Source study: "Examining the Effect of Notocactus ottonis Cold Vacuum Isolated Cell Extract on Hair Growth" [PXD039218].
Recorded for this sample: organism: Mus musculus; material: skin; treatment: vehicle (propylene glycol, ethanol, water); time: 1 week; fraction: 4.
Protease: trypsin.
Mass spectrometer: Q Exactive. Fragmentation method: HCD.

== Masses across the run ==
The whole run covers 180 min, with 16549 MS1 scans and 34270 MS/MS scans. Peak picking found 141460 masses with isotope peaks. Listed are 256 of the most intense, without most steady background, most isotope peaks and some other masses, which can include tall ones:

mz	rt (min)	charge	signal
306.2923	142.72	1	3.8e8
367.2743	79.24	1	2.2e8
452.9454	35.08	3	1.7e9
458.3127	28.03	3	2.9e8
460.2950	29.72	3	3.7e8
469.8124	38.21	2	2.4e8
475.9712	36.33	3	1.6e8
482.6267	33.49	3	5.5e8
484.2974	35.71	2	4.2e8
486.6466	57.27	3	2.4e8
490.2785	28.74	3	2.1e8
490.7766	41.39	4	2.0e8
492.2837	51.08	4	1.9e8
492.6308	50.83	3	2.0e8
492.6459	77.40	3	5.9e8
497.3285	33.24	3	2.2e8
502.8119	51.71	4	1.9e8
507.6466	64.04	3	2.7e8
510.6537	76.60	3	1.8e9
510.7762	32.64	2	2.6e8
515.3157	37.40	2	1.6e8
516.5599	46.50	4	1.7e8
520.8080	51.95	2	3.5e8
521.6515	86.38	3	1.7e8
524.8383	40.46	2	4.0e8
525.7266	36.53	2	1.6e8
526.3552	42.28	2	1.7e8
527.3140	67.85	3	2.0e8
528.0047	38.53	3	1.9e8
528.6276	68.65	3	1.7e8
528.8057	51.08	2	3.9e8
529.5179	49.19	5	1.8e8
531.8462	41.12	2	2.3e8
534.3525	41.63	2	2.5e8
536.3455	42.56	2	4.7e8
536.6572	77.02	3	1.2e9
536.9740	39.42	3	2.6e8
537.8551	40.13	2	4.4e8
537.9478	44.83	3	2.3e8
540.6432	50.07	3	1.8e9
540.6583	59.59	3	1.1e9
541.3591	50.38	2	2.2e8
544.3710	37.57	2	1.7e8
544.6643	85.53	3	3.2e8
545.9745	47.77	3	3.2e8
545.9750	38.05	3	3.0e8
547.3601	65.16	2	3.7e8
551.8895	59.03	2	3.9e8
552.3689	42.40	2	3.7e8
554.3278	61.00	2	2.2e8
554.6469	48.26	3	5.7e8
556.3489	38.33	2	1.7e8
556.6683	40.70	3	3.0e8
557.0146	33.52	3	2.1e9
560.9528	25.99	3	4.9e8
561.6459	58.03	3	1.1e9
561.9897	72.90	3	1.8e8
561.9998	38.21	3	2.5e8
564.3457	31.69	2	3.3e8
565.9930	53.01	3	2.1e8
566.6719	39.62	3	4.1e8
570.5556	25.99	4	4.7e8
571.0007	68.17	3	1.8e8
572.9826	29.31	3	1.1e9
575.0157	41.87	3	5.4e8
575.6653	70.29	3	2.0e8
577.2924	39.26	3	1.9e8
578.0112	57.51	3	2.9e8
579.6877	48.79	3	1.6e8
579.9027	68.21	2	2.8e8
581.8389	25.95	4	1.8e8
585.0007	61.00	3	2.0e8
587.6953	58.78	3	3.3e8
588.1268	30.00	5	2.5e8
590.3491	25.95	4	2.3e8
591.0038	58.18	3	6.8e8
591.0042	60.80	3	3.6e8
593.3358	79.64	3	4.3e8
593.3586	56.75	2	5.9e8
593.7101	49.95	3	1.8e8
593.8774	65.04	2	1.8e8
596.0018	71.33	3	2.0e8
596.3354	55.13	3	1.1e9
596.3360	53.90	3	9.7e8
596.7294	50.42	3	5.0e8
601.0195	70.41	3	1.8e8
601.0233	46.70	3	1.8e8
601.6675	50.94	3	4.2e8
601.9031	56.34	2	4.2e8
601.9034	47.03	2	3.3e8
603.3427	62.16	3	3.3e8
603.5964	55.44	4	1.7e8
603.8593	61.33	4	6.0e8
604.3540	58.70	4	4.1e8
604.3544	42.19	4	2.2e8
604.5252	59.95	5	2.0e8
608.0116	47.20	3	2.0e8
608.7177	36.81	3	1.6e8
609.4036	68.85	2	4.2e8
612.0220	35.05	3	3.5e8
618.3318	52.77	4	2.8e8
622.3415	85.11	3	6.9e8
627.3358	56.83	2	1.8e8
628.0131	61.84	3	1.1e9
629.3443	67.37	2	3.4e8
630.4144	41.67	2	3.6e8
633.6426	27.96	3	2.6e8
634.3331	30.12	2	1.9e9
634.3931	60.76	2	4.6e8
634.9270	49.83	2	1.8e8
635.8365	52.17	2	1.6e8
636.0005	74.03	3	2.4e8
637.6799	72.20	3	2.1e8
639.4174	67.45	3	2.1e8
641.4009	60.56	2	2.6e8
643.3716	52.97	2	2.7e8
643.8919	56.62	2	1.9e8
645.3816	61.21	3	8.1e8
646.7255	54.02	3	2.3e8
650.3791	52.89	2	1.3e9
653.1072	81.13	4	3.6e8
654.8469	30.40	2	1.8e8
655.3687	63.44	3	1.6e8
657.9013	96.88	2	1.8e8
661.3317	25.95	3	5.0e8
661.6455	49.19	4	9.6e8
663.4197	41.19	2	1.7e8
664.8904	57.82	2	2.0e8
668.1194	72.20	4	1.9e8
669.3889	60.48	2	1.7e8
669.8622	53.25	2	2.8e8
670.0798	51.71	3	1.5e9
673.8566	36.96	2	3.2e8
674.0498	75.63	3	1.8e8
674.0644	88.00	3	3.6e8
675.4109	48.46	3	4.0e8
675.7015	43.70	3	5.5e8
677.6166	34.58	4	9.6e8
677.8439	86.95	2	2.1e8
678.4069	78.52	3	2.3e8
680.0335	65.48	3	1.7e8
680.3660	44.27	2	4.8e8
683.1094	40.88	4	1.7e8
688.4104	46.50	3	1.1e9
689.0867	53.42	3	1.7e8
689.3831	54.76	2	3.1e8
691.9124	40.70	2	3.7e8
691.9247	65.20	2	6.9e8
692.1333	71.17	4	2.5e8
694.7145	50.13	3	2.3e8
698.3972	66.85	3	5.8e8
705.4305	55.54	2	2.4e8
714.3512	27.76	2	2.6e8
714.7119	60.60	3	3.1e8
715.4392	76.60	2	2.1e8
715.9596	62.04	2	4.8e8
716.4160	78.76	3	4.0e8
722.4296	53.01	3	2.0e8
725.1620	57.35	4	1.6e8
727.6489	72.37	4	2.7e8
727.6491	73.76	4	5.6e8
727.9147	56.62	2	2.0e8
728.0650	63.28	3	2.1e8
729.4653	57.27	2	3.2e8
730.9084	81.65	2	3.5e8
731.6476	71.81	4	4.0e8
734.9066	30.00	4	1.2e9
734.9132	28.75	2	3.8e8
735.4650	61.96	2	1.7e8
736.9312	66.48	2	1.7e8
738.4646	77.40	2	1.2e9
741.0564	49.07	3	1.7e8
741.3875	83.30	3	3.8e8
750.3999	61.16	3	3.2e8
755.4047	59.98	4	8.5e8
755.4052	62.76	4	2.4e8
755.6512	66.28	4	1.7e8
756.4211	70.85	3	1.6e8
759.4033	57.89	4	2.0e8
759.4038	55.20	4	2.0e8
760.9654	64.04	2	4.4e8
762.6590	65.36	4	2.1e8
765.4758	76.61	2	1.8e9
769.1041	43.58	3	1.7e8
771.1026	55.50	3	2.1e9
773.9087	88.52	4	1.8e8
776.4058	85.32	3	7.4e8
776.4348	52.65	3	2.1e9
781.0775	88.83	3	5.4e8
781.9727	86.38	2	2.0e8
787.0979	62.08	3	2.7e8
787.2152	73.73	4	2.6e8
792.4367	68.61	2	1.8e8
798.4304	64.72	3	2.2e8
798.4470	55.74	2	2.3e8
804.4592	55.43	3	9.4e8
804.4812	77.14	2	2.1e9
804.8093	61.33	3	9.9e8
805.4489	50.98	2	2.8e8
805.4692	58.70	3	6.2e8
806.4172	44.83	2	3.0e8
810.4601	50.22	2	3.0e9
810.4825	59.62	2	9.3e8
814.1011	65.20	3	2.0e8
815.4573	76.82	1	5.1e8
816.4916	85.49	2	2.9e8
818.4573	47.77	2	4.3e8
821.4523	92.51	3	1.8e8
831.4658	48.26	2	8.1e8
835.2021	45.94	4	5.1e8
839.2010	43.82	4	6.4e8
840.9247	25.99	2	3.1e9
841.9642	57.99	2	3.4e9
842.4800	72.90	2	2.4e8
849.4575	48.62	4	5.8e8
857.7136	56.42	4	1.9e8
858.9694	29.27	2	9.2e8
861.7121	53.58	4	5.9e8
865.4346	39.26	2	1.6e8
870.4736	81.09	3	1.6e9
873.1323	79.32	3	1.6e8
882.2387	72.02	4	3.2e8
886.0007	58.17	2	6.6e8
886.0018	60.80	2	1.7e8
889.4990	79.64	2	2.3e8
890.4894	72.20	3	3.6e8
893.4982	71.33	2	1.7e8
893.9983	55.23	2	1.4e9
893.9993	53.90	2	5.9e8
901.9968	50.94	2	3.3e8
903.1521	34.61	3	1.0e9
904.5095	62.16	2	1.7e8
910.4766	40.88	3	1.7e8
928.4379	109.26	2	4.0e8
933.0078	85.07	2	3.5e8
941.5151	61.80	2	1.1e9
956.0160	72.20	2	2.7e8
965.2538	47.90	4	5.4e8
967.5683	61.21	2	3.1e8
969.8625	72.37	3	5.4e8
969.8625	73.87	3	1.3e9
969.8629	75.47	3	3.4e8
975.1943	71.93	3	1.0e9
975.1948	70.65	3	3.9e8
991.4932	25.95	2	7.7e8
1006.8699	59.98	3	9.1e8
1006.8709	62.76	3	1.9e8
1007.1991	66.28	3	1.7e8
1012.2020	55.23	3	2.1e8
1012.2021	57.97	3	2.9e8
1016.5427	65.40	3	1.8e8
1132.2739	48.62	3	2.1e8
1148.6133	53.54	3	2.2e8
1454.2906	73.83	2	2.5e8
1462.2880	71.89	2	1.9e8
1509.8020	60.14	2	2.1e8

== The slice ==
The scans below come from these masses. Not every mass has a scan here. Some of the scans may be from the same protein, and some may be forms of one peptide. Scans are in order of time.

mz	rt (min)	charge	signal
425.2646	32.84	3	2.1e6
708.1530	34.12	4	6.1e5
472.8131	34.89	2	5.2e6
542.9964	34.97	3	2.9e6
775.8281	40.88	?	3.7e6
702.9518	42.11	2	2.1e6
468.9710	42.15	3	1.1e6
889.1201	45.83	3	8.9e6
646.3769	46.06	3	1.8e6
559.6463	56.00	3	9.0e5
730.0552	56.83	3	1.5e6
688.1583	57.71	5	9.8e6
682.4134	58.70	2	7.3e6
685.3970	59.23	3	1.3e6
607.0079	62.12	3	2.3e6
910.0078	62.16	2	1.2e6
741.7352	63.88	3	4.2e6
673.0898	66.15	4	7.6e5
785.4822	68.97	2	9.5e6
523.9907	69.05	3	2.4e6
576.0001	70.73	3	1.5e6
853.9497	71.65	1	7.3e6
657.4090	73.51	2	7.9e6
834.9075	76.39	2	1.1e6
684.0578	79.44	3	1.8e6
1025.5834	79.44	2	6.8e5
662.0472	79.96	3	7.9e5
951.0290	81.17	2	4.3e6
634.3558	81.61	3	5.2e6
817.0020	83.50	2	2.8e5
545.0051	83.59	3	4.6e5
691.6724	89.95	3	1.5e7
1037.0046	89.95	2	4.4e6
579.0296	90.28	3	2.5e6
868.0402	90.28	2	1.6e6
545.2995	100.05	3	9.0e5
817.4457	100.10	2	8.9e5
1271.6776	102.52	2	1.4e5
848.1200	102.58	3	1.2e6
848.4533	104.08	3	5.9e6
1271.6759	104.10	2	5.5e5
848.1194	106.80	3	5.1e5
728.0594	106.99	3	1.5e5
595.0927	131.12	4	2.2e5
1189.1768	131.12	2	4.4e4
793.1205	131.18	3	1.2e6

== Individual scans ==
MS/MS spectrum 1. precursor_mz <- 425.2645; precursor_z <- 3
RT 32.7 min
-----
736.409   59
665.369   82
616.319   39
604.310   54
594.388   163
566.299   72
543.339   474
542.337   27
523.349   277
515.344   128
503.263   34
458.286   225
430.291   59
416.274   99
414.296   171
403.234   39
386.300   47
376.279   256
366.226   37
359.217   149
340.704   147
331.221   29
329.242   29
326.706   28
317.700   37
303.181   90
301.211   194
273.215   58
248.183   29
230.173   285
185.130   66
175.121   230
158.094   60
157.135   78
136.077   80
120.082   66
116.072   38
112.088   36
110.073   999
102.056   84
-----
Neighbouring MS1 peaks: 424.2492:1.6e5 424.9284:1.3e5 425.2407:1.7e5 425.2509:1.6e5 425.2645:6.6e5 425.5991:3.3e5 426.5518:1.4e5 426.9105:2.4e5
Top candidate: [TMT6plex]-ALEHAFK[TMT6plex]
How sure: very strong
Peak identities: [(102.056, "imm E"), (110.073, "imm H"), (120.082, "imm F"), (230.173, "cleaved tag"), (273.215, "a1"), (301.211, "b1"), (340.704, "b4++"), (366.226, "y4++"), (376.279, "y1"), (386.300, "a2"), (414.296, "b2"), (515.344, "a3"), (523.349, "y2"), (543.339, "b3"), (594.388, "y3")]

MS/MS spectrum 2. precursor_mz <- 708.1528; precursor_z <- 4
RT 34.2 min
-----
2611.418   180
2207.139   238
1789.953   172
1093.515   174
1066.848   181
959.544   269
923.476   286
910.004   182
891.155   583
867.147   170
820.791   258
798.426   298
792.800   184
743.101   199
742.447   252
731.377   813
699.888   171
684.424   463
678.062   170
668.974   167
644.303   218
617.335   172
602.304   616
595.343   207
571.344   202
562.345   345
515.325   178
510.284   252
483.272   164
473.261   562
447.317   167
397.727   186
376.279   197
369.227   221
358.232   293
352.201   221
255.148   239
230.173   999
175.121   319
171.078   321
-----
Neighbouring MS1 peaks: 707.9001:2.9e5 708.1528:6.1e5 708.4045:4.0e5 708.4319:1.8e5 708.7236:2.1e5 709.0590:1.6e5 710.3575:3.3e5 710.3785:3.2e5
Top candidate: [TMT6plex]-QDEPVIVK[TMT6plex]PMPGRPNTQNPPR at M+1
How sure: very strong
Peak identities: [(175.121, "y1"), (230.173, "cleaved tag"), (255.148, "y2-NH3"), (352.201, "y3-NH3"), (358.232, "b1"), (369.227, "y3"), (473.261, "b2"), (483.272, "y4"), (602.304, "b3"), (617.335, "y11++"), (684.424, "b8++"), (731.377, "y13++"), (743.101, "y18+++"), (798.426, "b5"), (820.791, "b18+++"), (910.004, "y14++"), (923.476, "y8"), (959.544, "y15++")]

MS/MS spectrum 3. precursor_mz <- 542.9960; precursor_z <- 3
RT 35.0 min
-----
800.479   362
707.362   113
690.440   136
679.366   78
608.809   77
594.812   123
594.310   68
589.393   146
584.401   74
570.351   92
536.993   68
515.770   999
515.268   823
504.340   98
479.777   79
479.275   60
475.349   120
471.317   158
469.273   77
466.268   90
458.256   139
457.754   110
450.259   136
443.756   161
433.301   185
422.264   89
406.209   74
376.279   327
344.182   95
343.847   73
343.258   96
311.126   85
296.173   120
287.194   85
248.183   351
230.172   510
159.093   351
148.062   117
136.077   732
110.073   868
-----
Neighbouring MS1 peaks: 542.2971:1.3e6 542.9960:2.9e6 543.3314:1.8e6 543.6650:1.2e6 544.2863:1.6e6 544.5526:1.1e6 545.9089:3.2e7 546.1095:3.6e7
Top candidate: [TMT6plex]-IQLTDHTNVK[TMT6plex]
How sure: very strong
Peak identities: [(110.073, "imm H"), (230.172, "cleaved tag"), (343.258, "b1"), (376.279, "y1"), (469.273, "b6++"), (471.317, "b2"), (475.349, "y2"), (536.993, "prec-H2O+++"), (584.401, "b3"), (589.393, "y3"), (690.440, "y4"), (800.479, "b5")]

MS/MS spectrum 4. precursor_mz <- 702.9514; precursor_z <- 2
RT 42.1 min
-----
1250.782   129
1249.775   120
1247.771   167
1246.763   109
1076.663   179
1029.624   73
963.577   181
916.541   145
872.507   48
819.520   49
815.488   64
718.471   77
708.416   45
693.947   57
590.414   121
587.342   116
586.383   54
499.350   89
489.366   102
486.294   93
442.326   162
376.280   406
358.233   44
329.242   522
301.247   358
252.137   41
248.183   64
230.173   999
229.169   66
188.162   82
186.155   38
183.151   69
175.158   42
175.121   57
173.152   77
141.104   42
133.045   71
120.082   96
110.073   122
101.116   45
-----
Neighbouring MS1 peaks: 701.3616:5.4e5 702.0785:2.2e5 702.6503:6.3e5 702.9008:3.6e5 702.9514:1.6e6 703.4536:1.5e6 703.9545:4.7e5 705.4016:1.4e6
Top candidate: [TMT6plex]-VIGSTQTIK[TMT6plex]
How sure: very strong
Peak identities: [(230.173, "cleaved tag"), (301.247, "a1"), (329.242, "b1"), (376.280, "y1"), (442.326, "b2"), (489.366, "y2"), (499.350, "b3"), (586.383, "b4"), (590.414, "y3"), (693.947, "prec-H2O++"), (718.471, "y4"), (815.488, "b6"), (819.520, "y5"), (916.541, "b7"), (963.577, "y7"), (1029.624, "b8"), (1076.663, "y8")]

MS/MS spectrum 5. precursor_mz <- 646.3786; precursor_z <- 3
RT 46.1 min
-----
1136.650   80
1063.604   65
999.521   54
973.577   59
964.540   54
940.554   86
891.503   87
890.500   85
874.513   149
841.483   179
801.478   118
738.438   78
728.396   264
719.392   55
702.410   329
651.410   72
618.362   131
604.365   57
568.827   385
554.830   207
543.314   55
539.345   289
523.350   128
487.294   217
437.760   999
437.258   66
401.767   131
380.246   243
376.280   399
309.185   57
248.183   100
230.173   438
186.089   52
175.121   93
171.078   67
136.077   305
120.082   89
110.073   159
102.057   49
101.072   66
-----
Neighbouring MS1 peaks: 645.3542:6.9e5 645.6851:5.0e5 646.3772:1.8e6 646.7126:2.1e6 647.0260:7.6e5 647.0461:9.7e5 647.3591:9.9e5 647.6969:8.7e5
Top candidate: [TMT6plex]-K[TMT6plex]GDDVYVYYK[TMT6plex]
How sure: very strong
Peak identities: [(136.077, "imm Y"), (230.173, "cleaved tag"), (376.280, "y1"), (380.246, "b3++"), (437.760, "b4++"), (487.294, "b5++"), (539.345, "y2"), (568.827, "b6++"), (618.362, "b7++"), (702.410, "y3"), (801.478, "y4"), (874.513, "b4"), (964.540, "y5"), (973.577, "b5"), (1063.604, "y6"), (1136.650, "b6")]
Probably mixed in: [TMT6plex]-QGQGQLVTC[Carbamidomethyl]SGAFK[TMT6plex] (3+, m/z 647.03): y2 523.350, b3 543.314, y4 651.410, b5 728.396, y5 738.438, b6 841.483, b7 940.554, y7 999.521

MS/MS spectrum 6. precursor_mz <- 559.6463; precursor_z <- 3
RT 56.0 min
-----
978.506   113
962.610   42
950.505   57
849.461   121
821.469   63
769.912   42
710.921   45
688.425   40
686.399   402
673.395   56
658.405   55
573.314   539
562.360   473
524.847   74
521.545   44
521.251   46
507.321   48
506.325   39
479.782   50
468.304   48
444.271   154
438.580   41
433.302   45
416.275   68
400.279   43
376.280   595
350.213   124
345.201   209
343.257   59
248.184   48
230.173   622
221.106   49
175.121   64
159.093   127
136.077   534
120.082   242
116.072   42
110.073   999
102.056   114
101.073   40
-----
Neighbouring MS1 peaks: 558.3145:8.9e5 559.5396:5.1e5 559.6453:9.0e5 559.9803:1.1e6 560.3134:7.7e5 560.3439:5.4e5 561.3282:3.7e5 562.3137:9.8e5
Top candidate: [TMT6plex]-DVELYEHWK[TMT6plex]
How sure: very strong
Peak identities: [(102.056, "imm E"), (110.073, "imm H"), (136.077, "imm Y"), (159.093, "imm W"), (230.173, "cleaved tag"), (345.201, "b1"), (350.213, "y3++"), (376.280, "y1"), (416.275, "a2"), (444.271, "b2"), (562.360, "y2"), (573.314, "b3"), (658.405, "a4"), (686.399, "b4"), (821.469, "a5"), (849.461, "b5"), (978.506, "b6")]

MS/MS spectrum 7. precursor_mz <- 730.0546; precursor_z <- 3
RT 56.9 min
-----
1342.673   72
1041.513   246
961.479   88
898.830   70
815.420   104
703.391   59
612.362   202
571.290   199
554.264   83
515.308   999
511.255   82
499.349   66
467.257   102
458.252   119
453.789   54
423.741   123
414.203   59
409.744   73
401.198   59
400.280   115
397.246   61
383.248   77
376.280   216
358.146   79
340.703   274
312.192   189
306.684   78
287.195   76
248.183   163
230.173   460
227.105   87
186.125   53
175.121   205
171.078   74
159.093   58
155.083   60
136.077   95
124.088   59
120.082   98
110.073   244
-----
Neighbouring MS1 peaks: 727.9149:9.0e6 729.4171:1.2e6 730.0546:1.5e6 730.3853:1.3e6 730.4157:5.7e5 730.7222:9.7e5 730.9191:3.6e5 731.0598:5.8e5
Top candidate: [TMT6plex]-GIDPPHSLTPEMIPPSDR
How sure: very strong
Peak identities: [(110.073, "imm H"), (175.121, "y1"), (227.105, "int(PE)"), (230.173, "cleaved tag"), (287.195, "b1"), (312.192, "int(LTP)"), (358.146, "int(PEM)"), (400.280, "b2"), (423.741, "b6++"), (458.252, "b7-H2O++"), (467.257, "b7++"), (515.308, "b3"), (554.264, "y5-NH3"), (571.290, "y5"), (612.362, "b4"), (815.420, "y7"), (1041.513, "y9"), (1342.673, "y12")]

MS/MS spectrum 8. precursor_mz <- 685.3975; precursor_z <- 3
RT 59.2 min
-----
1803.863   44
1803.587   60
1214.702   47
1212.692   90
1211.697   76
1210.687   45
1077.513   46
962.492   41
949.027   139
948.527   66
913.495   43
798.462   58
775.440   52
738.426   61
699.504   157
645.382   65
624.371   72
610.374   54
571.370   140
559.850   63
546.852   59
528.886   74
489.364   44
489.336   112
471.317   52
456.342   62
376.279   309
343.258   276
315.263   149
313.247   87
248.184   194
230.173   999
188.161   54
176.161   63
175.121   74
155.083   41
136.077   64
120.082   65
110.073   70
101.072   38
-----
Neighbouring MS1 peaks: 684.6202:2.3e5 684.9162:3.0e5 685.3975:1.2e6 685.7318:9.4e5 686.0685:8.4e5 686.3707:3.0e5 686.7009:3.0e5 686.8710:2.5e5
Top candidate: [TMT6plex]-LSSQMADDMLK[TMT6plex]K[TMT6plex]
How sure: strong
Peak identities: [(101.072, "imm Q"), (230.173, "cleaved tag"), (315.263, "a1"), (343.258, "b1"), (376.279, "y1"), (489.336, "y4++"), (546.852, "y5++"), (645.382, "b4"), (962.492, "b7"), (1077.513, "b8")]

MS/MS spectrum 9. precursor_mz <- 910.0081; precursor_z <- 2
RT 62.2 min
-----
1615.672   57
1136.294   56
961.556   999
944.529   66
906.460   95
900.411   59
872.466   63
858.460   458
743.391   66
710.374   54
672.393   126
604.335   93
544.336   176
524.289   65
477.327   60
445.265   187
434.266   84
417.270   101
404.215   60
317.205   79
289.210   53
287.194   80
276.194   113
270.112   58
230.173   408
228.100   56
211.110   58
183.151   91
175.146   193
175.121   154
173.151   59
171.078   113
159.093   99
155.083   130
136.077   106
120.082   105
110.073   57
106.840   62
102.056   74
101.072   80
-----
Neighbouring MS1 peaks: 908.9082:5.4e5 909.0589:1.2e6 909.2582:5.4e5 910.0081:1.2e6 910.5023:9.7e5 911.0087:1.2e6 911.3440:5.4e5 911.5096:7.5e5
Top candidate: [TMT6plex]-SGAVQADPGLLGYSVR
How sure: strong
Peak identities: [(101.072, "imm Q"), (136.077, "imm Y"), (155.083, "int(PG)"), (175.121, "y1"), (230.173, "cleaved tag"), (270.112, "int(DPG)"), (289.210, "a1"), (317.205, "b1"), (417.270, "a3"), (445.265, "b3"), (524.289, "y4"), (544.336, "b4"), (672.393, "b5"), (743.391, "y15-NH3++"), (858.460, "b7"), (944.529, "y9-NH3"), (961.556, "y9")]

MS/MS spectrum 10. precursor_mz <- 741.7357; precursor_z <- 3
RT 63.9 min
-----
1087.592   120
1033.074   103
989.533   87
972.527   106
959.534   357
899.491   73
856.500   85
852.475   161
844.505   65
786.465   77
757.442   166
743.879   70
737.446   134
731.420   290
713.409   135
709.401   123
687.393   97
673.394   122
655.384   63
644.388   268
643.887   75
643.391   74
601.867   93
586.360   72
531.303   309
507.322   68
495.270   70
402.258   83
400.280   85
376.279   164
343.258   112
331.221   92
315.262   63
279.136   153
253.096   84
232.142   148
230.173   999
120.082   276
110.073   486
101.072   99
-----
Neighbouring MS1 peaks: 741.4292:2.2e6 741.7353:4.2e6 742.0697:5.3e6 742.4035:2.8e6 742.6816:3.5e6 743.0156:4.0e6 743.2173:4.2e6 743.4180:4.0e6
Top candidate: [TMT6plex]-TAELSLDQFHDK[TMT6plex]TPY
How sure: very strong
Peak identities: [(101.072, "imm Q"), (110.073, "imm H"), (120.082, "imm F"), (230.173, "cleaved tag"), (253.096, "int(HD)"), (279.136, "y2"), (331.221, "b1"), (402.258, "b2"), (495.270, "y6++"), (531.303, "b3"), (644.388, "b4"), (713.409, "b5-H2O"), (731.420, "b5"), (737.446, "y4"), (743.879, "b11++"), (844.505, "b6"), (852.475, "y5"), (959.534, "b7"), (989.533, "y6"), (1087.592, "b8")]

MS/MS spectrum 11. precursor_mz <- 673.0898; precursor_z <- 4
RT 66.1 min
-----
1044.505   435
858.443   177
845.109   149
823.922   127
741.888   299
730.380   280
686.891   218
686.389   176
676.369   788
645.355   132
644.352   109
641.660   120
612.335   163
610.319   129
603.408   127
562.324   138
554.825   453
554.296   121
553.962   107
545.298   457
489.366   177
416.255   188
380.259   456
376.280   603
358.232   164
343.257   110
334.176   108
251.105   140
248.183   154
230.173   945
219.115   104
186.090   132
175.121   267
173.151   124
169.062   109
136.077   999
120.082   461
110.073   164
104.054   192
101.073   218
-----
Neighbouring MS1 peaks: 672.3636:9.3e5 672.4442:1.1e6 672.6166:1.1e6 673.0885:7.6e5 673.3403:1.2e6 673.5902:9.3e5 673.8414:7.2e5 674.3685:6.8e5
Top candidate: [TMT6plex]-WEQGQADYMGADSFDNIK[TMT6plex]R
How sure: very strong
Peak identities: [(101.073, "imm Q"), (104.054, "imm M"), (120.082, "imm F"), (136.077, "imm Y"), (175.121, "y1"), (186.090, "int(QG)"), (230.173, "cleaved tag"), (380.259, "y4++"), (416.255, "b1"), (545.298, "b2"), (554.825, "y7++"), (612.335, "y8++"), (676.369, "y10++"), (730.380, "b4"), (741.888, "y11++"), (858.443, "b5"), (1044.505, "b7")]

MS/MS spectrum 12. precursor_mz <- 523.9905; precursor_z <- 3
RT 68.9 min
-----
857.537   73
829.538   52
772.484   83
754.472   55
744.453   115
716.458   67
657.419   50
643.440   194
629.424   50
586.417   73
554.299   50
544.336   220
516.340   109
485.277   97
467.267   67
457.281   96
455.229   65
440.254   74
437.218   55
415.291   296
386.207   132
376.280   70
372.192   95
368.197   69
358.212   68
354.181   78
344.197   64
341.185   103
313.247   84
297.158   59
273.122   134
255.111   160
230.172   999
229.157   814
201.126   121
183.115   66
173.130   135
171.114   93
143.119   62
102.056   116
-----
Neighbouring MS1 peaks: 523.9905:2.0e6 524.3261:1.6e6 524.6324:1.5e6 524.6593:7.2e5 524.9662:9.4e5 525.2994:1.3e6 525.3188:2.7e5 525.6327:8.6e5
Top candidate: LGGSAVISLEGK[TMT6plex]PL
How sure: very strong
Peak identities: [(102.056, "imm E"), (143.119, "a2"), (171.114, "b2"), (229.157, "y2"), (230.172, "cleaved tag"), (273.122, "int(GGSA)"), (297.158, "b4-H2O"), (358.212, "a5"), (368.197, "b5-H2O"), (386.207, "b5"), (457.281, "a6"), (467.267, "b6-H2O"), (485.277, "b6"), (544.336, "int(EGK[TMT6plex])"), (586.417, "y3"), (643.440, "y4"), (657.419, "int(LEGK[TMT6plex])"), (754.472, "y5-H2O"), (772.484, "y5")]

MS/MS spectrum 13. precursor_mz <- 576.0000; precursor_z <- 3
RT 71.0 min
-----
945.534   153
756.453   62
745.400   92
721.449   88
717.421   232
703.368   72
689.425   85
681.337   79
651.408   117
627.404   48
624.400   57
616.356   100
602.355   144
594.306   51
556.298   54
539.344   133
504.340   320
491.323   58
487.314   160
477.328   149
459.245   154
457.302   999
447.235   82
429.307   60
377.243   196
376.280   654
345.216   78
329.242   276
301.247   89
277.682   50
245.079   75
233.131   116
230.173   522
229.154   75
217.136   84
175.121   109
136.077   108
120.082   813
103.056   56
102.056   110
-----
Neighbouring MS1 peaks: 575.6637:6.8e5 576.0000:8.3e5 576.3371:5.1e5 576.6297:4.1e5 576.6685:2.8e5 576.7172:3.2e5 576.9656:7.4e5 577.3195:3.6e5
Top candidate: no peptide assigned

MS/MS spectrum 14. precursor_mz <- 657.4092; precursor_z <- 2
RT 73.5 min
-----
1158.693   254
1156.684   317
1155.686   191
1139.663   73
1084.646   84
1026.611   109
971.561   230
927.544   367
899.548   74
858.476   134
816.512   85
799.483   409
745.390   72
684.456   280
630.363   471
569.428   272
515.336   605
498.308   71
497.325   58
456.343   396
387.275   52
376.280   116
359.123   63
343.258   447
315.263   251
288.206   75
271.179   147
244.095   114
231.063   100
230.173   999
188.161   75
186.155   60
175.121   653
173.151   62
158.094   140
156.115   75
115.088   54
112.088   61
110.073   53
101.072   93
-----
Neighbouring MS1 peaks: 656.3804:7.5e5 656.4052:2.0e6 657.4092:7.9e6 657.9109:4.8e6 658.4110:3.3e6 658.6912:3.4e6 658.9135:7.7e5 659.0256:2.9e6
Top candidate: [TMT6plex]-LLIDDQVLR
How sure: very strong
Peak identities: [(101.072, "imm Q"), (112.088, "imm R-NH3"), (158.094, "y1-NH3"), (175.121, "y1"), (230.173, "cleaved tag"), (231.063, "int(DD)"), (244.095, "int(DQ)"), (271.179, "y2-NH3"), (288.206, "y2"), (315.263, "a1"), (343.258, "b1"), (359.123, "int(DDQ)"), (387.275, "y3"), (456.343, "b2"), (497.325, "y4-H2O"), (498.308, "y4-NH3"), (515.336, "y4"), (569.428, "b3"), (630.363, "y5"), (684.456, "b4"), (745.390, "y6"), (799.483, "b5"), (858.476, "y7"), (899.548, "a6"), (927.544, "b6"), (971.561, "y8"), (1026.611, "b7")]

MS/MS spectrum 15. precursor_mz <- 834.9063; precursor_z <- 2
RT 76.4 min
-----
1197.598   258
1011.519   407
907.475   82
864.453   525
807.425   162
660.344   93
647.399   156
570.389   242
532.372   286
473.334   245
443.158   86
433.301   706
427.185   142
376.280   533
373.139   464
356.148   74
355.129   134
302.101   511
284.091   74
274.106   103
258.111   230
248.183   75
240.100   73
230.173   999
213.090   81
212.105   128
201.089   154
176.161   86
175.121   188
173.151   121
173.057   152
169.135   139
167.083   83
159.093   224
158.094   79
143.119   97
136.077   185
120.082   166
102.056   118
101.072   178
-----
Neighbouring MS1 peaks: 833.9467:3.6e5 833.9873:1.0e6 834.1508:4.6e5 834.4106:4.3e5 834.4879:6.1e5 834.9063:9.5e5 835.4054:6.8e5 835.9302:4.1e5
Top candidate: DGEAVWFGC[Carbamidomethyl]DVGK[TMT6plex]
How sure: very strong
Peak identities: [(102.056, "imm E"), (120.082, "imm F"), (159.093, "imm W"), (173.057, "b2"), (201.089, "int(EA)"), (230.173, "cleaved tag"), (240.100, "int(GEA-H2O)"), (258.111, "int(GEA)"), (274.106, "a3"), (284.091, "b3-H2O"), (302.101, "b3"), (355.129, "b4-H2O"), (373.139, "b4"), (376.280, "y1"), (433.301, "y2"), (532.372, "y3"), (647.399, "y4"), (807.425, "y5"), (864.453, "y6"), (1011.519, "y7"), (1197.598, "y8")]

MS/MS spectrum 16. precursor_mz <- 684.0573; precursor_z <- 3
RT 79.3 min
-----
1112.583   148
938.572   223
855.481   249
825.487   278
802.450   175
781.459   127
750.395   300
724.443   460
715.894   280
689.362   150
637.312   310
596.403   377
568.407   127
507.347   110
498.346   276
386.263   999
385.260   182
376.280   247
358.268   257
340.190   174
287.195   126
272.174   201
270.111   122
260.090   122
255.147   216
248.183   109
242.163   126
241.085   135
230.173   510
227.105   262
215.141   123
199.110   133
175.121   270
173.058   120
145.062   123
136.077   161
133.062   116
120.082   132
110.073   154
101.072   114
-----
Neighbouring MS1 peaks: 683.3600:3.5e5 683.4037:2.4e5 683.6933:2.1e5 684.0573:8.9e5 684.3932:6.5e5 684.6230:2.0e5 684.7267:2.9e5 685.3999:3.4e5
Top candidate: [TMT6plex]-GVPLSGDQEITPELLPR
How sure: very strong
Peak identities: [(101.072, "imm Q"), (145.062, "int(SG)"), (173.058, "int(GD)"), (175.121, "y1"), (199.110, "int(TP)"), (215.141, "int(IT)"), (227.105, "int(PE)"), (230.173, "cleaved tag"), (255.147, "y2-NH3"), (260.090, "int(SGD)"), (272.174, "y2"), (287.195, "b1"), (340.190, "int(PEL)"), (358.268, "a2"), (385.260, "y3"), (386.263, "b2"), (498.346, "y4"), (568.407, "a4"), (596.403, "b4"), (724.443, "y6"), (825.487, "y7"), (855.481, "b7"), (938.572, "y8"), (1112.583, "b9")]

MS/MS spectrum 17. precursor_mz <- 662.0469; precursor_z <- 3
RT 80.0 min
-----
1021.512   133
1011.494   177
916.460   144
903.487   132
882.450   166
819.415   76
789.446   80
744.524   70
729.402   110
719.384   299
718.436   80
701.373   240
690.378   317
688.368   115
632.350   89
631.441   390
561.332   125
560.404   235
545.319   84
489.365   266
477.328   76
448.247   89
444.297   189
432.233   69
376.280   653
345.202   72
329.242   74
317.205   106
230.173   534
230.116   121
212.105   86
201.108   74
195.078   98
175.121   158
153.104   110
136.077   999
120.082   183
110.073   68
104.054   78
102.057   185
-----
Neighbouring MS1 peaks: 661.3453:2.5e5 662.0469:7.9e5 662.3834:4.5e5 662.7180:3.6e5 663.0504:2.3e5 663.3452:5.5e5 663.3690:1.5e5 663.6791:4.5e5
Top candidate: [TMT6plex]-DSISSYETQIAALK[TMT6plex]
How sure: very strong
Peak identities: [(102.057, "imm E"), (136.077, "imm Y"), (212.105, "int(TQ-H2O)"), (230.116, "int(TQ)"), (230.173, "cleaved tag"), (317.205, "a1"), (345.202, "b1"), (376.280, "y1"), (432.233, "b2"), (489.365, "y2"), (545.319, "b3"), (560.404, "y3"), (631.441, "y4"), (632.350, "b4"), (701.373, "b5-H2O"), (719.384, "b5"), (744.524, "y5"), (882.450, "b6"), (1011.494, "b7")]

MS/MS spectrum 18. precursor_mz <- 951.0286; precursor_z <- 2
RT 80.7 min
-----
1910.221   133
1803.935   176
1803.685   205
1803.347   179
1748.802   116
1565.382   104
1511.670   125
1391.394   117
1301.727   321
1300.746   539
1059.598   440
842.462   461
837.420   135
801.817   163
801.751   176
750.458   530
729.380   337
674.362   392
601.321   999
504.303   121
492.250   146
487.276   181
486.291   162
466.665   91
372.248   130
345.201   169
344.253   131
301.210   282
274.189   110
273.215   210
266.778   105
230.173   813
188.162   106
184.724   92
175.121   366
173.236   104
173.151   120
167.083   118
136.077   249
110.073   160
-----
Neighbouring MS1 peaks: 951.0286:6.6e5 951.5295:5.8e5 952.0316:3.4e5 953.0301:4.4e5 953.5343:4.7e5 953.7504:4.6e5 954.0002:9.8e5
Top candidate: [TMT6plex]-AANN[Deamidated]GALPPDLSYIVR
How sure: very strong
Peak identities: [(136.077, "imm Y"), (175.121, "y1"), (230.173, "cleaved tag"), (273.215, "a1"), (274.189, "y2"), (301.210, "b1"), (344.253, "a2"), (372.248, "b2"), (486.291, "b3"), (601.321, "b4"), (729.380, "b6"), (750.458, "y6"), (842.462, "b7"), (1059.598, "y9"), (1300.746, "y12")]

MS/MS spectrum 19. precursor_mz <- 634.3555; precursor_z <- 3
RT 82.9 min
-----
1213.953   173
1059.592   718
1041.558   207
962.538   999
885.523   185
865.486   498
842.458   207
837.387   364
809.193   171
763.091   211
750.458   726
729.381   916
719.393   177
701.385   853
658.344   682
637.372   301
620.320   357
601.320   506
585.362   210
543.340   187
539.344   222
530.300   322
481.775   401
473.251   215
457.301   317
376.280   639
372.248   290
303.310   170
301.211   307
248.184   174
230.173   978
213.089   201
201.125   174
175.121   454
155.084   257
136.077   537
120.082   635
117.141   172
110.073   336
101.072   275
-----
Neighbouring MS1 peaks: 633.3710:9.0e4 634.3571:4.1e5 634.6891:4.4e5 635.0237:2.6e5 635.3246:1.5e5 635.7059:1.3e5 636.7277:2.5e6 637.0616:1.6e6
The same neutral mass as scan 18, in a different charge state, but 2 min later. The peaks in common include that scan's b1, b2, b4, b6, b7, y1, y6 and y9.
Top candidate: [TMT6plex]-AANN[Deamidated]GALPPDLSYIVR
How sure: strong
Next best: [TMT6plex]-AAN[Deamidated]NGALPPDLSYIVR (very weak)
The site of the modification is ambiguous.
Peak identities under the best match: [(136.077, "imm Y"), (175.121, "y1"), (201.125, "int(LS)"), (213.089, "int(PD)"), (230.173, "cleaved tag"), (301.211, "b1"), (372.248, "b2"), (481.775, "y8++"), (530.300, "y9++"), (601.320, "b4"), (637.372, "y5"), (658.344, "b5"), (701.385, "a6"), (729.381, "b6"), (750.458, "y6"), (842.458, "b7"), (865.486, "y7"), (962.538, "y8"), (1059.592, "y9")]

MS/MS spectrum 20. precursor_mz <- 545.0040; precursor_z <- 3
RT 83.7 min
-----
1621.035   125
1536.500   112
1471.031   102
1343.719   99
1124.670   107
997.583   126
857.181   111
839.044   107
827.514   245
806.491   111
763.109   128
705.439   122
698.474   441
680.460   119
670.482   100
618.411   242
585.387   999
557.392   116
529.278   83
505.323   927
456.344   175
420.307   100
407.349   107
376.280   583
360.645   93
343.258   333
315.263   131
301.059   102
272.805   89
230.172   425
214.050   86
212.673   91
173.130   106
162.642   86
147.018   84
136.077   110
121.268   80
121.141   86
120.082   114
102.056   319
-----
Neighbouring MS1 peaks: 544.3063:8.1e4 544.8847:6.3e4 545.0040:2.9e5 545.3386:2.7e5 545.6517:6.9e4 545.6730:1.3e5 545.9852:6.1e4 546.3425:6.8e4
Top candidate: [TMT6plex]-ILELETSLEK[TMT6plex]
How sure: very strong
Peak identities: [(102.056, "imm E"), (230.172, "cleaved tag"), (315.263, "a1"), (343.258, "b1"), (376.280, "y1"), (456.344, "b2"), (505.323, "y2"), (557.392, "a3"), (585.387, "b3"), (618.411, "y3"), (670.482, "a4"), (680.460, "b4-H2O"), (698.474, "b4"), (705.439, "y4"), (806.491, "y5"), (827.514, "b5"), (997.583, "b7-H2O")]

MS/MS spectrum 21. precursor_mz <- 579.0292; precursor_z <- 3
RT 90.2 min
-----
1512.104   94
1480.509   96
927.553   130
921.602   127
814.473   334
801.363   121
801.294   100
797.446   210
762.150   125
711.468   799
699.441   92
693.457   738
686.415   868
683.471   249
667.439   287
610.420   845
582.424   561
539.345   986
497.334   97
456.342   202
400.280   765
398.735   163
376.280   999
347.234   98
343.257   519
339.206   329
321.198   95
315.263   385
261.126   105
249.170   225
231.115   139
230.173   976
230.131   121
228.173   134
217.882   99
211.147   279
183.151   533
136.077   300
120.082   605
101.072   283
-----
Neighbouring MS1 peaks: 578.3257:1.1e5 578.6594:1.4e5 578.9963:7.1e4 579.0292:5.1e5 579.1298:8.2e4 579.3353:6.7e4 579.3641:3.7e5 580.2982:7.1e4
Top candidate: [TMT6plex]-IGPITPLQFYK[TMT6plex]
How sure: very strong
Peak identities: [(101.072, "imm Q"), (120.082, "imm F"), (136.077, "imm Y"), (183.151, "int(PI-CO)"), (211.147, "int(PI)"), (230.173, "cleaved tag"), (315.263, "a1"), (339.206, "int(PLQ)"), (343.257, "b1"), (376.280, "y1"), (400.280, "b2"), (497.334, "b3"), (539.345, "y2"), (582.424, "a4"), (610.420, "b4"), (683.471, "a5"), (686.415, "y3"), (693.457, "b5-H2O"), (711.468, "b5"), (797.446, "y4-NH3"), (814.473, "y4"), (921.602, "b7"), (927.553, "y5")]

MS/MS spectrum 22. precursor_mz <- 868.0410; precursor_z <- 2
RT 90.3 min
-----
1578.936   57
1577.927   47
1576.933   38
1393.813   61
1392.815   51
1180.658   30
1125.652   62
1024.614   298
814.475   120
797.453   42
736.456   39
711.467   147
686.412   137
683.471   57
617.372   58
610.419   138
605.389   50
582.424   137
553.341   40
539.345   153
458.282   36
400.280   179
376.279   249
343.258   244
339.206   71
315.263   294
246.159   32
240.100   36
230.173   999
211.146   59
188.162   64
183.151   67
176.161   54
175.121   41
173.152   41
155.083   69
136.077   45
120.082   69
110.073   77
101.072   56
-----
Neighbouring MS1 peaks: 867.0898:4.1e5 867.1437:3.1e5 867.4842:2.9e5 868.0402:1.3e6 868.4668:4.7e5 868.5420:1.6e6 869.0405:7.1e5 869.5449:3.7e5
Same neutral mass as scan 21, in a different charge state and at about the same time. Recurring here: scan 21's b1, b2, b4, b5, y1, y2, y3 and y4.
Top candidate: [TMT6plex]-IGPITPLQFYK[TMT6plex]
How sure: very strong
Peak identities: [(101.072, "imm Q"), (120.082, "imm F"), (136.077, "imm Y"), (155.083, "int(GP)"), (183.151, "int(PI-CO)"), (211.146, "int(PI)"), (230.173, "cleaved tag"), (315.263, "a1"), (339.206, "int(PLQ)"), (343.258, "b1"), (376.279, "y1"), (400.280, "b2"), (539.345, "y2"), (582.424, "a4"), (610.419, "b4"), (683.471, "a5"), (686.412, "y3"), (711.467, "b5"), (797.453, "y4-NH3"), (814.475, "y4"), (1024.614, "y6"), (1125.652, "y7"), (1392.815, "y10"), (1393.813, "y10 iso1")]

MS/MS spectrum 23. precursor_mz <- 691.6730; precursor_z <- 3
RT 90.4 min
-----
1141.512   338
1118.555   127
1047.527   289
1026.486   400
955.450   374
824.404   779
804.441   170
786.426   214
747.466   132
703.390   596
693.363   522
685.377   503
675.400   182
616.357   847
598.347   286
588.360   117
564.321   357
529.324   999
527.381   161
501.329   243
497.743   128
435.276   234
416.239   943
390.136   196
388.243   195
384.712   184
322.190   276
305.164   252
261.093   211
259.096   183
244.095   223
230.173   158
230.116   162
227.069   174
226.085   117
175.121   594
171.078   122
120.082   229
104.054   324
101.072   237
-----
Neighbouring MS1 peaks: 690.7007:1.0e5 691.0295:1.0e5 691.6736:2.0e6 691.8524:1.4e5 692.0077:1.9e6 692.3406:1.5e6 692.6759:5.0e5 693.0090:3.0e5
Top candidate: [TMT6plex]-GEISSTQDAMMEEIFR
How sure: very strong
Peak identities: [(101.072, "imm Q"), (104.054, "imm M"), (120.082, "imm F"), (175.121, "y1"), (230.116, "int(TQ)"), (230.173, "cleaved tag"), (244.095, "int(QD)"), (259.096, "int(EE)"), (261.093, "int(ME)"), (305.164, "y2-NH3"), (322.190, "y2"), (388.243, "a2"), (390.136, "int(MEE)"), (416.239, "b2"), (435.276, "y3"), (501.329, "a3"), (529.324, "b3"), (564.321, "y4"), (588.360, "a4"), (598.347, "b4-H2O"), (616.357, "b4"), (675.400, "a5"), (685.377, "b5-H2O"), (693.363, "y5"), (703.390, "b5"), (786.426, "b6-H2O"), (804.441, "b6"), (824.404, "y6"), (955.450, "y7"), (1026.486, "y8"), (1047.527, "b8"), (1118.555, "b9"), (1141.512, "y9")]

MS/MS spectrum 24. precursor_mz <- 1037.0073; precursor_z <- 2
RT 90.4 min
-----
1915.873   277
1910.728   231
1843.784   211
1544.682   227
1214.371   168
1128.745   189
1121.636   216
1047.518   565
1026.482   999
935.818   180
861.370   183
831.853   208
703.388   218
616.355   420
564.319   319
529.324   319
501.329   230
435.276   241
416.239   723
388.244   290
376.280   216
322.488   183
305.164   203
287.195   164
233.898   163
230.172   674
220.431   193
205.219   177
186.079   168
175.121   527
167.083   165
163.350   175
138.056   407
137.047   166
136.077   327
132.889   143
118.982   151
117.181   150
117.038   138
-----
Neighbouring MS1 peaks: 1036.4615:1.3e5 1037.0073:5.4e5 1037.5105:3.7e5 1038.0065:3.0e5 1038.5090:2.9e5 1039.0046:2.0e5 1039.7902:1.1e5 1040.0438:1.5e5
Same neutral mass as scan 23, at another charge and at about the same time. Shared peaks include that scan's b3, b4, b5, b8, y1, y3, y4 and y8.
Top candidate: [TMT6plex]-GEISSTQDAMMEEIFR
How sure: very strong
Peak identities: [(175.121, "y1"), (230.172, "cleaved tag"), (287.195, "b1"), (305.164, "y2-NH3"), (388.244, "a2"), (416.239, "b2"), (435.276, "y3"), (501.329, "a3"), (529.324, "b3"), (564.319, "y4"), (616.355, "b4"), (703.388, "b5"), (1026.482, "y8"), (1047.518, "b8"), (1544.682, "y13")]

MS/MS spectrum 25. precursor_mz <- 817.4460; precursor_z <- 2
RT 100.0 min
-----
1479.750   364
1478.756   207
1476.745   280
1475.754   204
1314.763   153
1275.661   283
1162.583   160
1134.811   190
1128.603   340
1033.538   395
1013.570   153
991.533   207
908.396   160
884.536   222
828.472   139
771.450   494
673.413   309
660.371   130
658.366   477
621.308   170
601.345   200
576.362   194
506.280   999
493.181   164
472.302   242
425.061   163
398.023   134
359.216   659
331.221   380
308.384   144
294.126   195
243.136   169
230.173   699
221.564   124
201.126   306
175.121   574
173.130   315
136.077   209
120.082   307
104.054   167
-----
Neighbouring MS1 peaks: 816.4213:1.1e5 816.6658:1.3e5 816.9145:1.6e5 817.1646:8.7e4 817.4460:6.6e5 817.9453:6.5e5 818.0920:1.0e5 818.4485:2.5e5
Top candidate: [TMT6plex]-ELEGLLEDMSIR
How sure: very strong
Peak identities: [(104.054, "imm M"), (173.130, "int(SI-CO)"), (175.121, "y1"), (201.126, "int(SI)"), (230.173, "cleaved tag"), (243.136, "int(LE)"), (331.221, "a1"), (359.216, "b1"), (472.302, "b2"), (506.280, "y4"), (601.345, "b3"), (621.308, "y5"), (658.366, "b4"), (771.450, "b5"), (884.536, "b6"), (1013.570, "b7"), (1033.538, "y9"), (1128.603, "b8"), (1162.583, "y10"), (1275.661, "y11")]

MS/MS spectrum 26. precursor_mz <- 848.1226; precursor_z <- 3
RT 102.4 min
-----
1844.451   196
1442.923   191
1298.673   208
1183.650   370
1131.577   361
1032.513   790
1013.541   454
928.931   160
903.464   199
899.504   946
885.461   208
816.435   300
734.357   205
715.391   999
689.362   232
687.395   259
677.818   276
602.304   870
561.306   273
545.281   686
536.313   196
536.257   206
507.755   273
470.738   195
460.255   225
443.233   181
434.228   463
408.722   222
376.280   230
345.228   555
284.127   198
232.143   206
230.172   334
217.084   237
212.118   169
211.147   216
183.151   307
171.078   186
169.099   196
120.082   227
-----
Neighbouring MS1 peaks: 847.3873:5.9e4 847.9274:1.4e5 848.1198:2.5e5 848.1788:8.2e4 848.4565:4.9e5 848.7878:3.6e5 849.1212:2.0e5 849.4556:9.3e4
Top candidate: [TMT6plex]-EAN[Deamidated]GITSEVLDGLNPIQTDLGR
How sure: strong
Peak identities: [(183.151, "int(PI-CO)"), (211.147, "int(PI)"), (217.084, "int(SE)"), (230.172, "cleaved tag"), (232.143, "y2"), (345.228, "y3"), (443.233, "y4-NH3"), (460.255, "y4"), (545.281, "b3"), (561.306, "y5"), (602.304, "b4"), (687.395, "a5"), (689.362, "y6"), (715.391, "b5"), (816.435, "b6"), (885.461, "b7-H2O"), (899.504, "y8"), (903.464, "b7"), (1013.541, "y9"), (1032.513, "b8"), (1131.577, "b9"), (1183.650, "y11"), (1298.673, "y12")]

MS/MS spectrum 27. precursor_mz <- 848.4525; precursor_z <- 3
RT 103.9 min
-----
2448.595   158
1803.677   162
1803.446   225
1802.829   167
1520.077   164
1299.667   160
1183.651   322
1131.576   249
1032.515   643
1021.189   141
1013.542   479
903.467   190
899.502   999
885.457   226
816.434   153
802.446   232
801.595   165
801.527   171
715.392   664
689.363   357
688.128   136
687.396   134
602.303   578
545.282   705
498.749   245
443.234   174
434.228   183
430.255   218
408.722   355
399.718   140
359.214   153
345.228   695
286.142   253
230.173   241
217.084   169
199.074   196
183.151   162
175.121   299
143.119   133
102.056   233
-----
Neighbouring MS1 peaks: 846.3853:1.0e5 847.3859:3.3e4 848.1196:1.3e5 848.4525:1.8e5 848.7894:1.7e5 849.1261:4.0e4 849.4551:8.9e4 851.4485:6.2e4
Top candidate: [TMT6plex]-EAN[Deamidated]GITSEVLDGLNPIQTDLGR at M+1
How sure: strong
Peak identities: [(102.056, "imm E"), (175.121, "y1"), (199.074, "int(SE-H2O)"), (217.084, "int(SE)"), (230.173, "cleaved tag"), (286.142, "int(N[Deamidated]GI)"), (345.228, "y3"), (359.214, "b1"), (430.255, "b2"), (443.234, "y4-NH3"), (545.282, "b3"), (602.303, "b4"), (687.396, "a5"), (689.363, "y6"), (715.392, "b5"), (802.446, "y7"), (816.434, "b6"), (885.457, "b7-H2O"), (899.502, "y8"), (903.467, "b7"), (1013.542, "y9"), (1032.515, "b8"), (1131.576, "b9"), (1183.651, "y11")]

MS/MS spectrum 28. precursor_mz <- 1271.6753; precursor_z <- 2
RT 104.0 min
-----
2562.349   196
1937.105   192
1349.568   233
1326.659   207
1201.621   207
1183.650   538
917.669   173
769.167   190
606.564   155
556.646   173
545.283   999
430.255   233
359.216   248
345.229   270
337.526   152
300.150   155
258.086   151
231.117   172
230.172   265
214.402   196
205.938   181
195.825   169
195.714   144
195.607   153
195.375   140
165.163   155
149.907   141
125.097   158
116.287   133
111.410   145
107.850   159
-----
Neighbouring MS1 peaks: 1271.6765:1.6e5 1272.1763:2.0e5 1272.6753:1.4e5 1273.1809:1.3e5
The same neutral mass as scan 26, at another charge, but 2 min later. Recurring here: scan 26's b3, y3 and y11.
Top candidate: [TMT6plex]-EAN[Deamidated]GITSEVLDGLNPIQTDLGR
How sure: weak
Peak identities: [(230.172, "cleaved tag"), (345.229, "y3"), (359.216, "b1"), (430.255, "b2"), (545.283, "b3"), (1183.650, "y11")]

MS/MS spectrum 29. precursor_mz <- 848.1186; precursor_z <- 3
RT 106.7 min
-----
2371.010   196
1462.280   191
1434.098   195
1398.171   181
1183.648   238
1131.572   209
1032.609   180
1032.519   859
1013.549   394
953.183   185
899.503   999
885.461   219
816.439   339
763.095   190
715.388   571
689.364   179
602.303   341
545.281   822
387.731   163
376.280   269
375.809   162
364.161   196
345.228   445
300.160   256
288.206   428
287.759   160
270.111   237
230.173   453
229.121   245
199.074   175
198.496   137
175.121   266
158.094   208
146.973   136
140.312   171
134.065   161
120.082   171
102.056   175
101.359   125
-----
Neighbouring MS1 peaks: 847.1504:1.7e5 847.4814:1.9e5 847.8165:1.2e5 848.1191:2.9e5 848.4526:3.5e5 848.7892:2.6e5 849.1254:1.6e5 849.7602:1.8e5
The same precursor as scan 26, but 4 min later. Shared peaks include that scan's b5, b6, b8, y3, y6, y8, y9 and y11.
Top candidate: [TMT6plex]-EAN[Deamidated]GITSEVLDGLNPIQTDLGR
How sure: strong
Peak identities: [(102.056, "imm E"), (158.094, "y1-NH3"), (175.121, "y1"), (229.121, "int(EV)"), (230.173, "cleaved tag"), (345.228, "y3"), (545.281, "b3"), (602.303, "b4"), (689.364, "y6"), (715.388, "b5"), (816.439, "b6"), (885.461, "b7-H2O"), (899.503, "y8"), (1013.549, "y9"), (1032.519, "b8"), (1183.648, "y11")]

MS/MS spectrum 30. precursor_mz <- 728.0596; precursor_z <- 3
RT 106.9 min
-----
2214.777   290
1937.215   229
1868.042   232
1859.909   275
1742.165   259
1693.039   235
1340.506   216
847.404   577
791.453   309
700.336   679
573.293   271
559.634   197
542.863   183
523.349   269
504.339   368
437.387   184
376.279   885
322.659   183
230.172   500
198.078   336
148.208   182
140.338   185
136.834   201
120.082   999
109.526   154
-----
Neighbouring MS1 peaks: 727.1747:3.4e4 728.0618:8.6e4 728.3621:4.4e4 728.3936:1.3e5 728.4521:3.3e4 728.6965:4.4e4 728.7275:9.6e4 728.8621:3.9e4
Top candidate: [TMT6plex]-C[Carbamidomethyl]YFFLNAFVDTAQK[TMT6plex]
How sure: strong
Peak identities: [(120.082, "imm F"), (230.172, "cleaved tag"), (376.279, "y1"), (504.339, "y2"), (700.336, "b3"), (791.453, "y5"), (847.404, "b4")]

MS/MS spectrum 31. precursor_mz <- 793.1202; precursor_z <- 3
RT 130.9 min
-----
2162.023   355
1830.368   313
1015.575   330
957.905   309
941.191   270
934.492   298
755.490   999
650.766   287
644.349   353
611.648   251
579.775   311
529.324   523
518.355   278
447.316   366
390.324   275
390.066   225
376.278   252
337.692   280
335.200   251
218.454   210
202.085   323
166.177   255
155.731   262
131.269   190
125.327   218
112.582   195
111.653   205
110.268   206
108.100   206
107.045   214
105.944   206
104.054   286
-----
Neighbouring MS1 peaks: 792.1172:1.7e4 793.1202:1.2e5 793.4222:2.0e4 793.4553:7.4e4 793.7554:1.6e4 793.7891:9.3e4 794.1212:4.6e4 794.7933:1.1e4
Top candidate: [TMT6plex]-ALDLLMESNAIIQSMAAK[TMT6plex]
How sure: strong
Peak identities: [(104.054, "imm M"), (376.278, "y1"), (447.316, "y2"), (518.355, "y3"), (529.324, "b3"), (755.490, "b5"), (1015.575, "b7")]

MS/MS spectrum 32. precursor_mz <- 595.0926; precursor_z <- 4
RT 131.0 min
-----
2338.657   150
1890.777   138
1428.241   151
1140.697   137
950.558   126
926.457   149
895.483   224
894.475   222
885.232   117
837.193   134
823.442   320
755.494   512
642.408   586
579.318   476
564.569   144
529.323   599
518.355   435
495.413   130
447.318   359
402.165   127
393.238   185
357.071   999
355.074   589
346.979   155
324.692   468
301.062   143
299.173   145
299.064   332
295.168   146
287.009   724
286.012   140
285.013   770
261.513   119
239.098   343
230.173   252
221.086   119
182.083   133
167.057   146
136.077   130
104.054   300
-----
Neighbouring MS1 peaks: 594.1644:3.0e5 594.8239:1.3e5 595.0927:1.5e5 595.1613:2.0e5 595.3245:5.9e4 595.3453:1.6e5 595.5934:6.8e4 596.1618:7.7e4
Same neutral mass as scan 31, at another charge and at about the same time. Shared peaks include scan 31's b3, b5, y2 and y3.
Top candidate: [TMT6plex]-ALDLLMESNAIIQSMAAK[TMT6plex]
How sure: strong
Peak identities: [(104.054, "imm M"), (230.173, "cleaved tag"), (299.173, "int(NAI)"), (402.165, "int(ESNA)"), (447.318, "y2"), (518.355, "y3"), (529.323, "b3"), (642.408, "b4"), (755.494, "b5")]

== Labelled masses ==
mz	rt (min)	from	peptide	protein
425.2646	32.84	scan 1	[TMT6plex]-ALEHAFK[TMT6plex]	Dync1h1
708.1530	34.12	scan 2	[TMT6plex]-QDEPVIVK[TMT6plex]PMPGRPNTQNPPR at M+1	Mia3
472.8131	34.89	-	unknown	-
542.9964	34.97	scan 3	[TMT6plex]-IQLTDHTNVK[TMT6plex]	Dpp4
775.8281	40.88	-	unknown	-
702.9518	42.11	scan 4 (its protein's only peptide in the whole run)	[TMT6plex]-VIGSTQTIK[TMT6plex]	Ces2g (rests on one peptide)
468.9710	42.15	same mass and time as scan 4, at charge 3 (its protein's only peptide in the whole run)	[TMT6plex]-VIGSTQTIK[TMT6plex]	Ces2g (rests on one peptide)
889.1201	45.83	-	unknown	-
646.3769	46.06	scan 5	[TMT6plex]-K[TMT6plex]GDDVYVYYK[TMT6plex]	Mia3
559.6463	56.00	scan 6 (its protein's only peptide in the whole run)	[TMT6plex]-DVELYEHWK[TMT6plex]	Abcc9 (rests on one peptide)
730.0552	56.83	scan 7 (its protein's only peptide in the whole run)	[TMT6plex]-GIDPPHSLTPEMIPPSDR	Eps15 (rests on one peptide)
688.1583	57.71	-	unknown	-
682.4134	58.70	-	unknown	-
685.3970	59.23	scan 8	[TMT6plex]-LSSQMADDMLK[TMT6plex]K[TMT6plex]	Gcat
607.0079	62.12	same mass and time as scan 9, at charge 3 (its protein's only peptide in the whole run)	[TMT6plex]-SGAVQADPGLLGYSVR	Amine oxidase (Q5SPH3) (rests on one peptide)
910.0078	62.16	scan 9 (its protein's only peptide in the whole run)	[TMT6plex]-SGAVQADPGLLGYSVR	Amine oxidase (Q5SPH3) (rests on one peptide)
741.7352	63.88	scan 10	[TMT6plex]-TAELSLDQFHDK[TMT6plex]TPY	Canx
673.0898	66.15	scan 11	[TMT6plex]-WEQGQADYMGADSFDNIK[TMT6plex]R	Gyg1
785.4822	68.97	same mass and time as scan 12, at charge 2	LGGSAVISLEGK[TMT6plex]PL	Cfl1
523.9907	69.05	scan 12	LGGSAVISLEGK[TMT6plex]PL	Cfl1
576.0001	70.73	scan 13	unknown	-
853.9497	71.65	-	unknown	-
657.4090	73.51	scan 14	[TMT6plex]-LLIDDQVLR	Lama3
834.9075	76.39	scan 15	DGEAVWFGC[Carbamidomethyl]DVGK[TMT6plex]	Blmh
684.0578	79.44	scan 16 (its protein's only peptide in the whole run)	[TMT6plex]-GVPLSGDQEITPELLPR	Sphk2 (rests on one peptide)
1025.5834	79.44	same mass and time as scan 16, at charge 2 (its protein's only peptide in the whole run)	[TMT6plex]-GVPLSGDQEITPELLPR	Sphk2 (rests on one peptide)
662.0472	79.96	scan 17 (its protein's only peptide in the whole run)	[TMT6plex]-DSISSYETQIAALK[TMT6plex]	Rabep2 (rests on one peptide)
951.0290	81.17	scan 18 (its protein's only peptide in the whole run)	[TMT6plex]-AANN[Deamidated]GALPPDLSYIVR	Cyc1 (rests on one peptide)
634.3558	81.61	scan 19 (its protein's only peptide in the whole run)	[TMT6plex]-AANN[Deamidated]GALPPDLSYIVR (site uncertain)	Cyc1 (rests on one peptide)
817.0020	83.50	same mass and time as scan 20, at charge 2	[TMT6plex]-ILELETSLEK[TMT6plex]	Golga4
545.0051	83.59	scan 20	[TMT6plex]-ILELETSLEK[TMT6plex]	Golga4
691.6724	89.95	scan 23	[TMT6plex]-GEISSTQDAMMEEIFR	Blmh
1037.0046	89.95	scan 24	[TMT6plex]-GEISSTQDAMMEEIFR	Blmh
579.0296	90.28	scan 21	[TMT6plex]-IGPITPLQFYK[TMT6plex]	Blmh
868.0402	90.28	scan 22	[TMT6plex]-IGPITPLQFYK[TMT6plex]	Blmh
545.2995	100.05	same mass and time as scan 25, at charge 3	[TMT6plex]-ELEGLLEDMSIR	Mia3
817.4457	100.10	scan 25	[TMT6plex]-ELEGLLEDMSIR	Mia3
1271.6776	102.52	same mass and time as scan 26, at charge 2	[TMT6plex]-EAN[Deamidated]GITSEVLDGLNPIQTDLGR	Lama3
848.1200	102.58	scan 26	[TMT6plex]-EAN[Deamidated]GITSEVLDGLNPIQTDLGR	Lama3
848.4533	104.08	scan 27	[TMT6plex]-EAN[Deamidated]GITSEVLDGLNPIQTDLGR at M+1	Lama3
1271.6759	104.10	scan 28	[TMT6plex]-EAN[Deamidated]GITSEVLDGLNPIQTDLGR (uncertain)	Lama3, if the peptide is right
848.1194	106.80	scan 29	[TMT6plex]-EAN[Deamidated]GITSEVLDGLNPIQTDLGR	Lama3
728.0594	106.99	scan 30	[TMT6plex]-C[Carbamidomethyl]YFFLNAFVDTAQK[TMT6plex]	Blmh
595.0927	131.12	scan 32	[TMT6plex]-ALDLLMESNAIIQSMAAK[TMT6plex]	Gcat
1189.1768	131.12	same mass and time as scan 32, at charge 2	[TMT6plex]-ALDLLMESNAIIQSMAAK[TMT6plex]	Gcat
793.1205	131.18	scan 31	[TMT6plex]-ALDLLMESNAIIQSMAAK[TMT6plex]	Gcat

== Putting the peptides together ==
- Scans 2, 5 and 25: 3 peptides of Transport and Golgi organization protein 1 homolog (Mia3, Q8BI84, Mus musculus). These scans cover residues 68-77, 928-939 and 1664-1684 of its 1930 residues.
- Scans 8, 31 and 32: 2 peptides of 2-amino-3-ketobutyrate coenzyme A ligase, mitochondrial (Gcat, O88986, Mus musculus). These scans cover residues 306-323 and 355-366 of its 416 residues.
- Scans 14, 26, 27 and 29: 2 peptides of Laminin subunit alpha-3 (Lama3, Q61789, Mus musculus). These scans cover residues 2290-2311 and 2858-2866 of its 3330 residues. Scan 28 may belong here too.
- Scans 15, 21, 22, 23, 24 and 30: 4 peptides of Bleomycin hydrolase (Blmh, Q8R016, Mus musculus). These scans cover residues 111-124, 203-218, 245-255 and 318-330 of its 455 residues.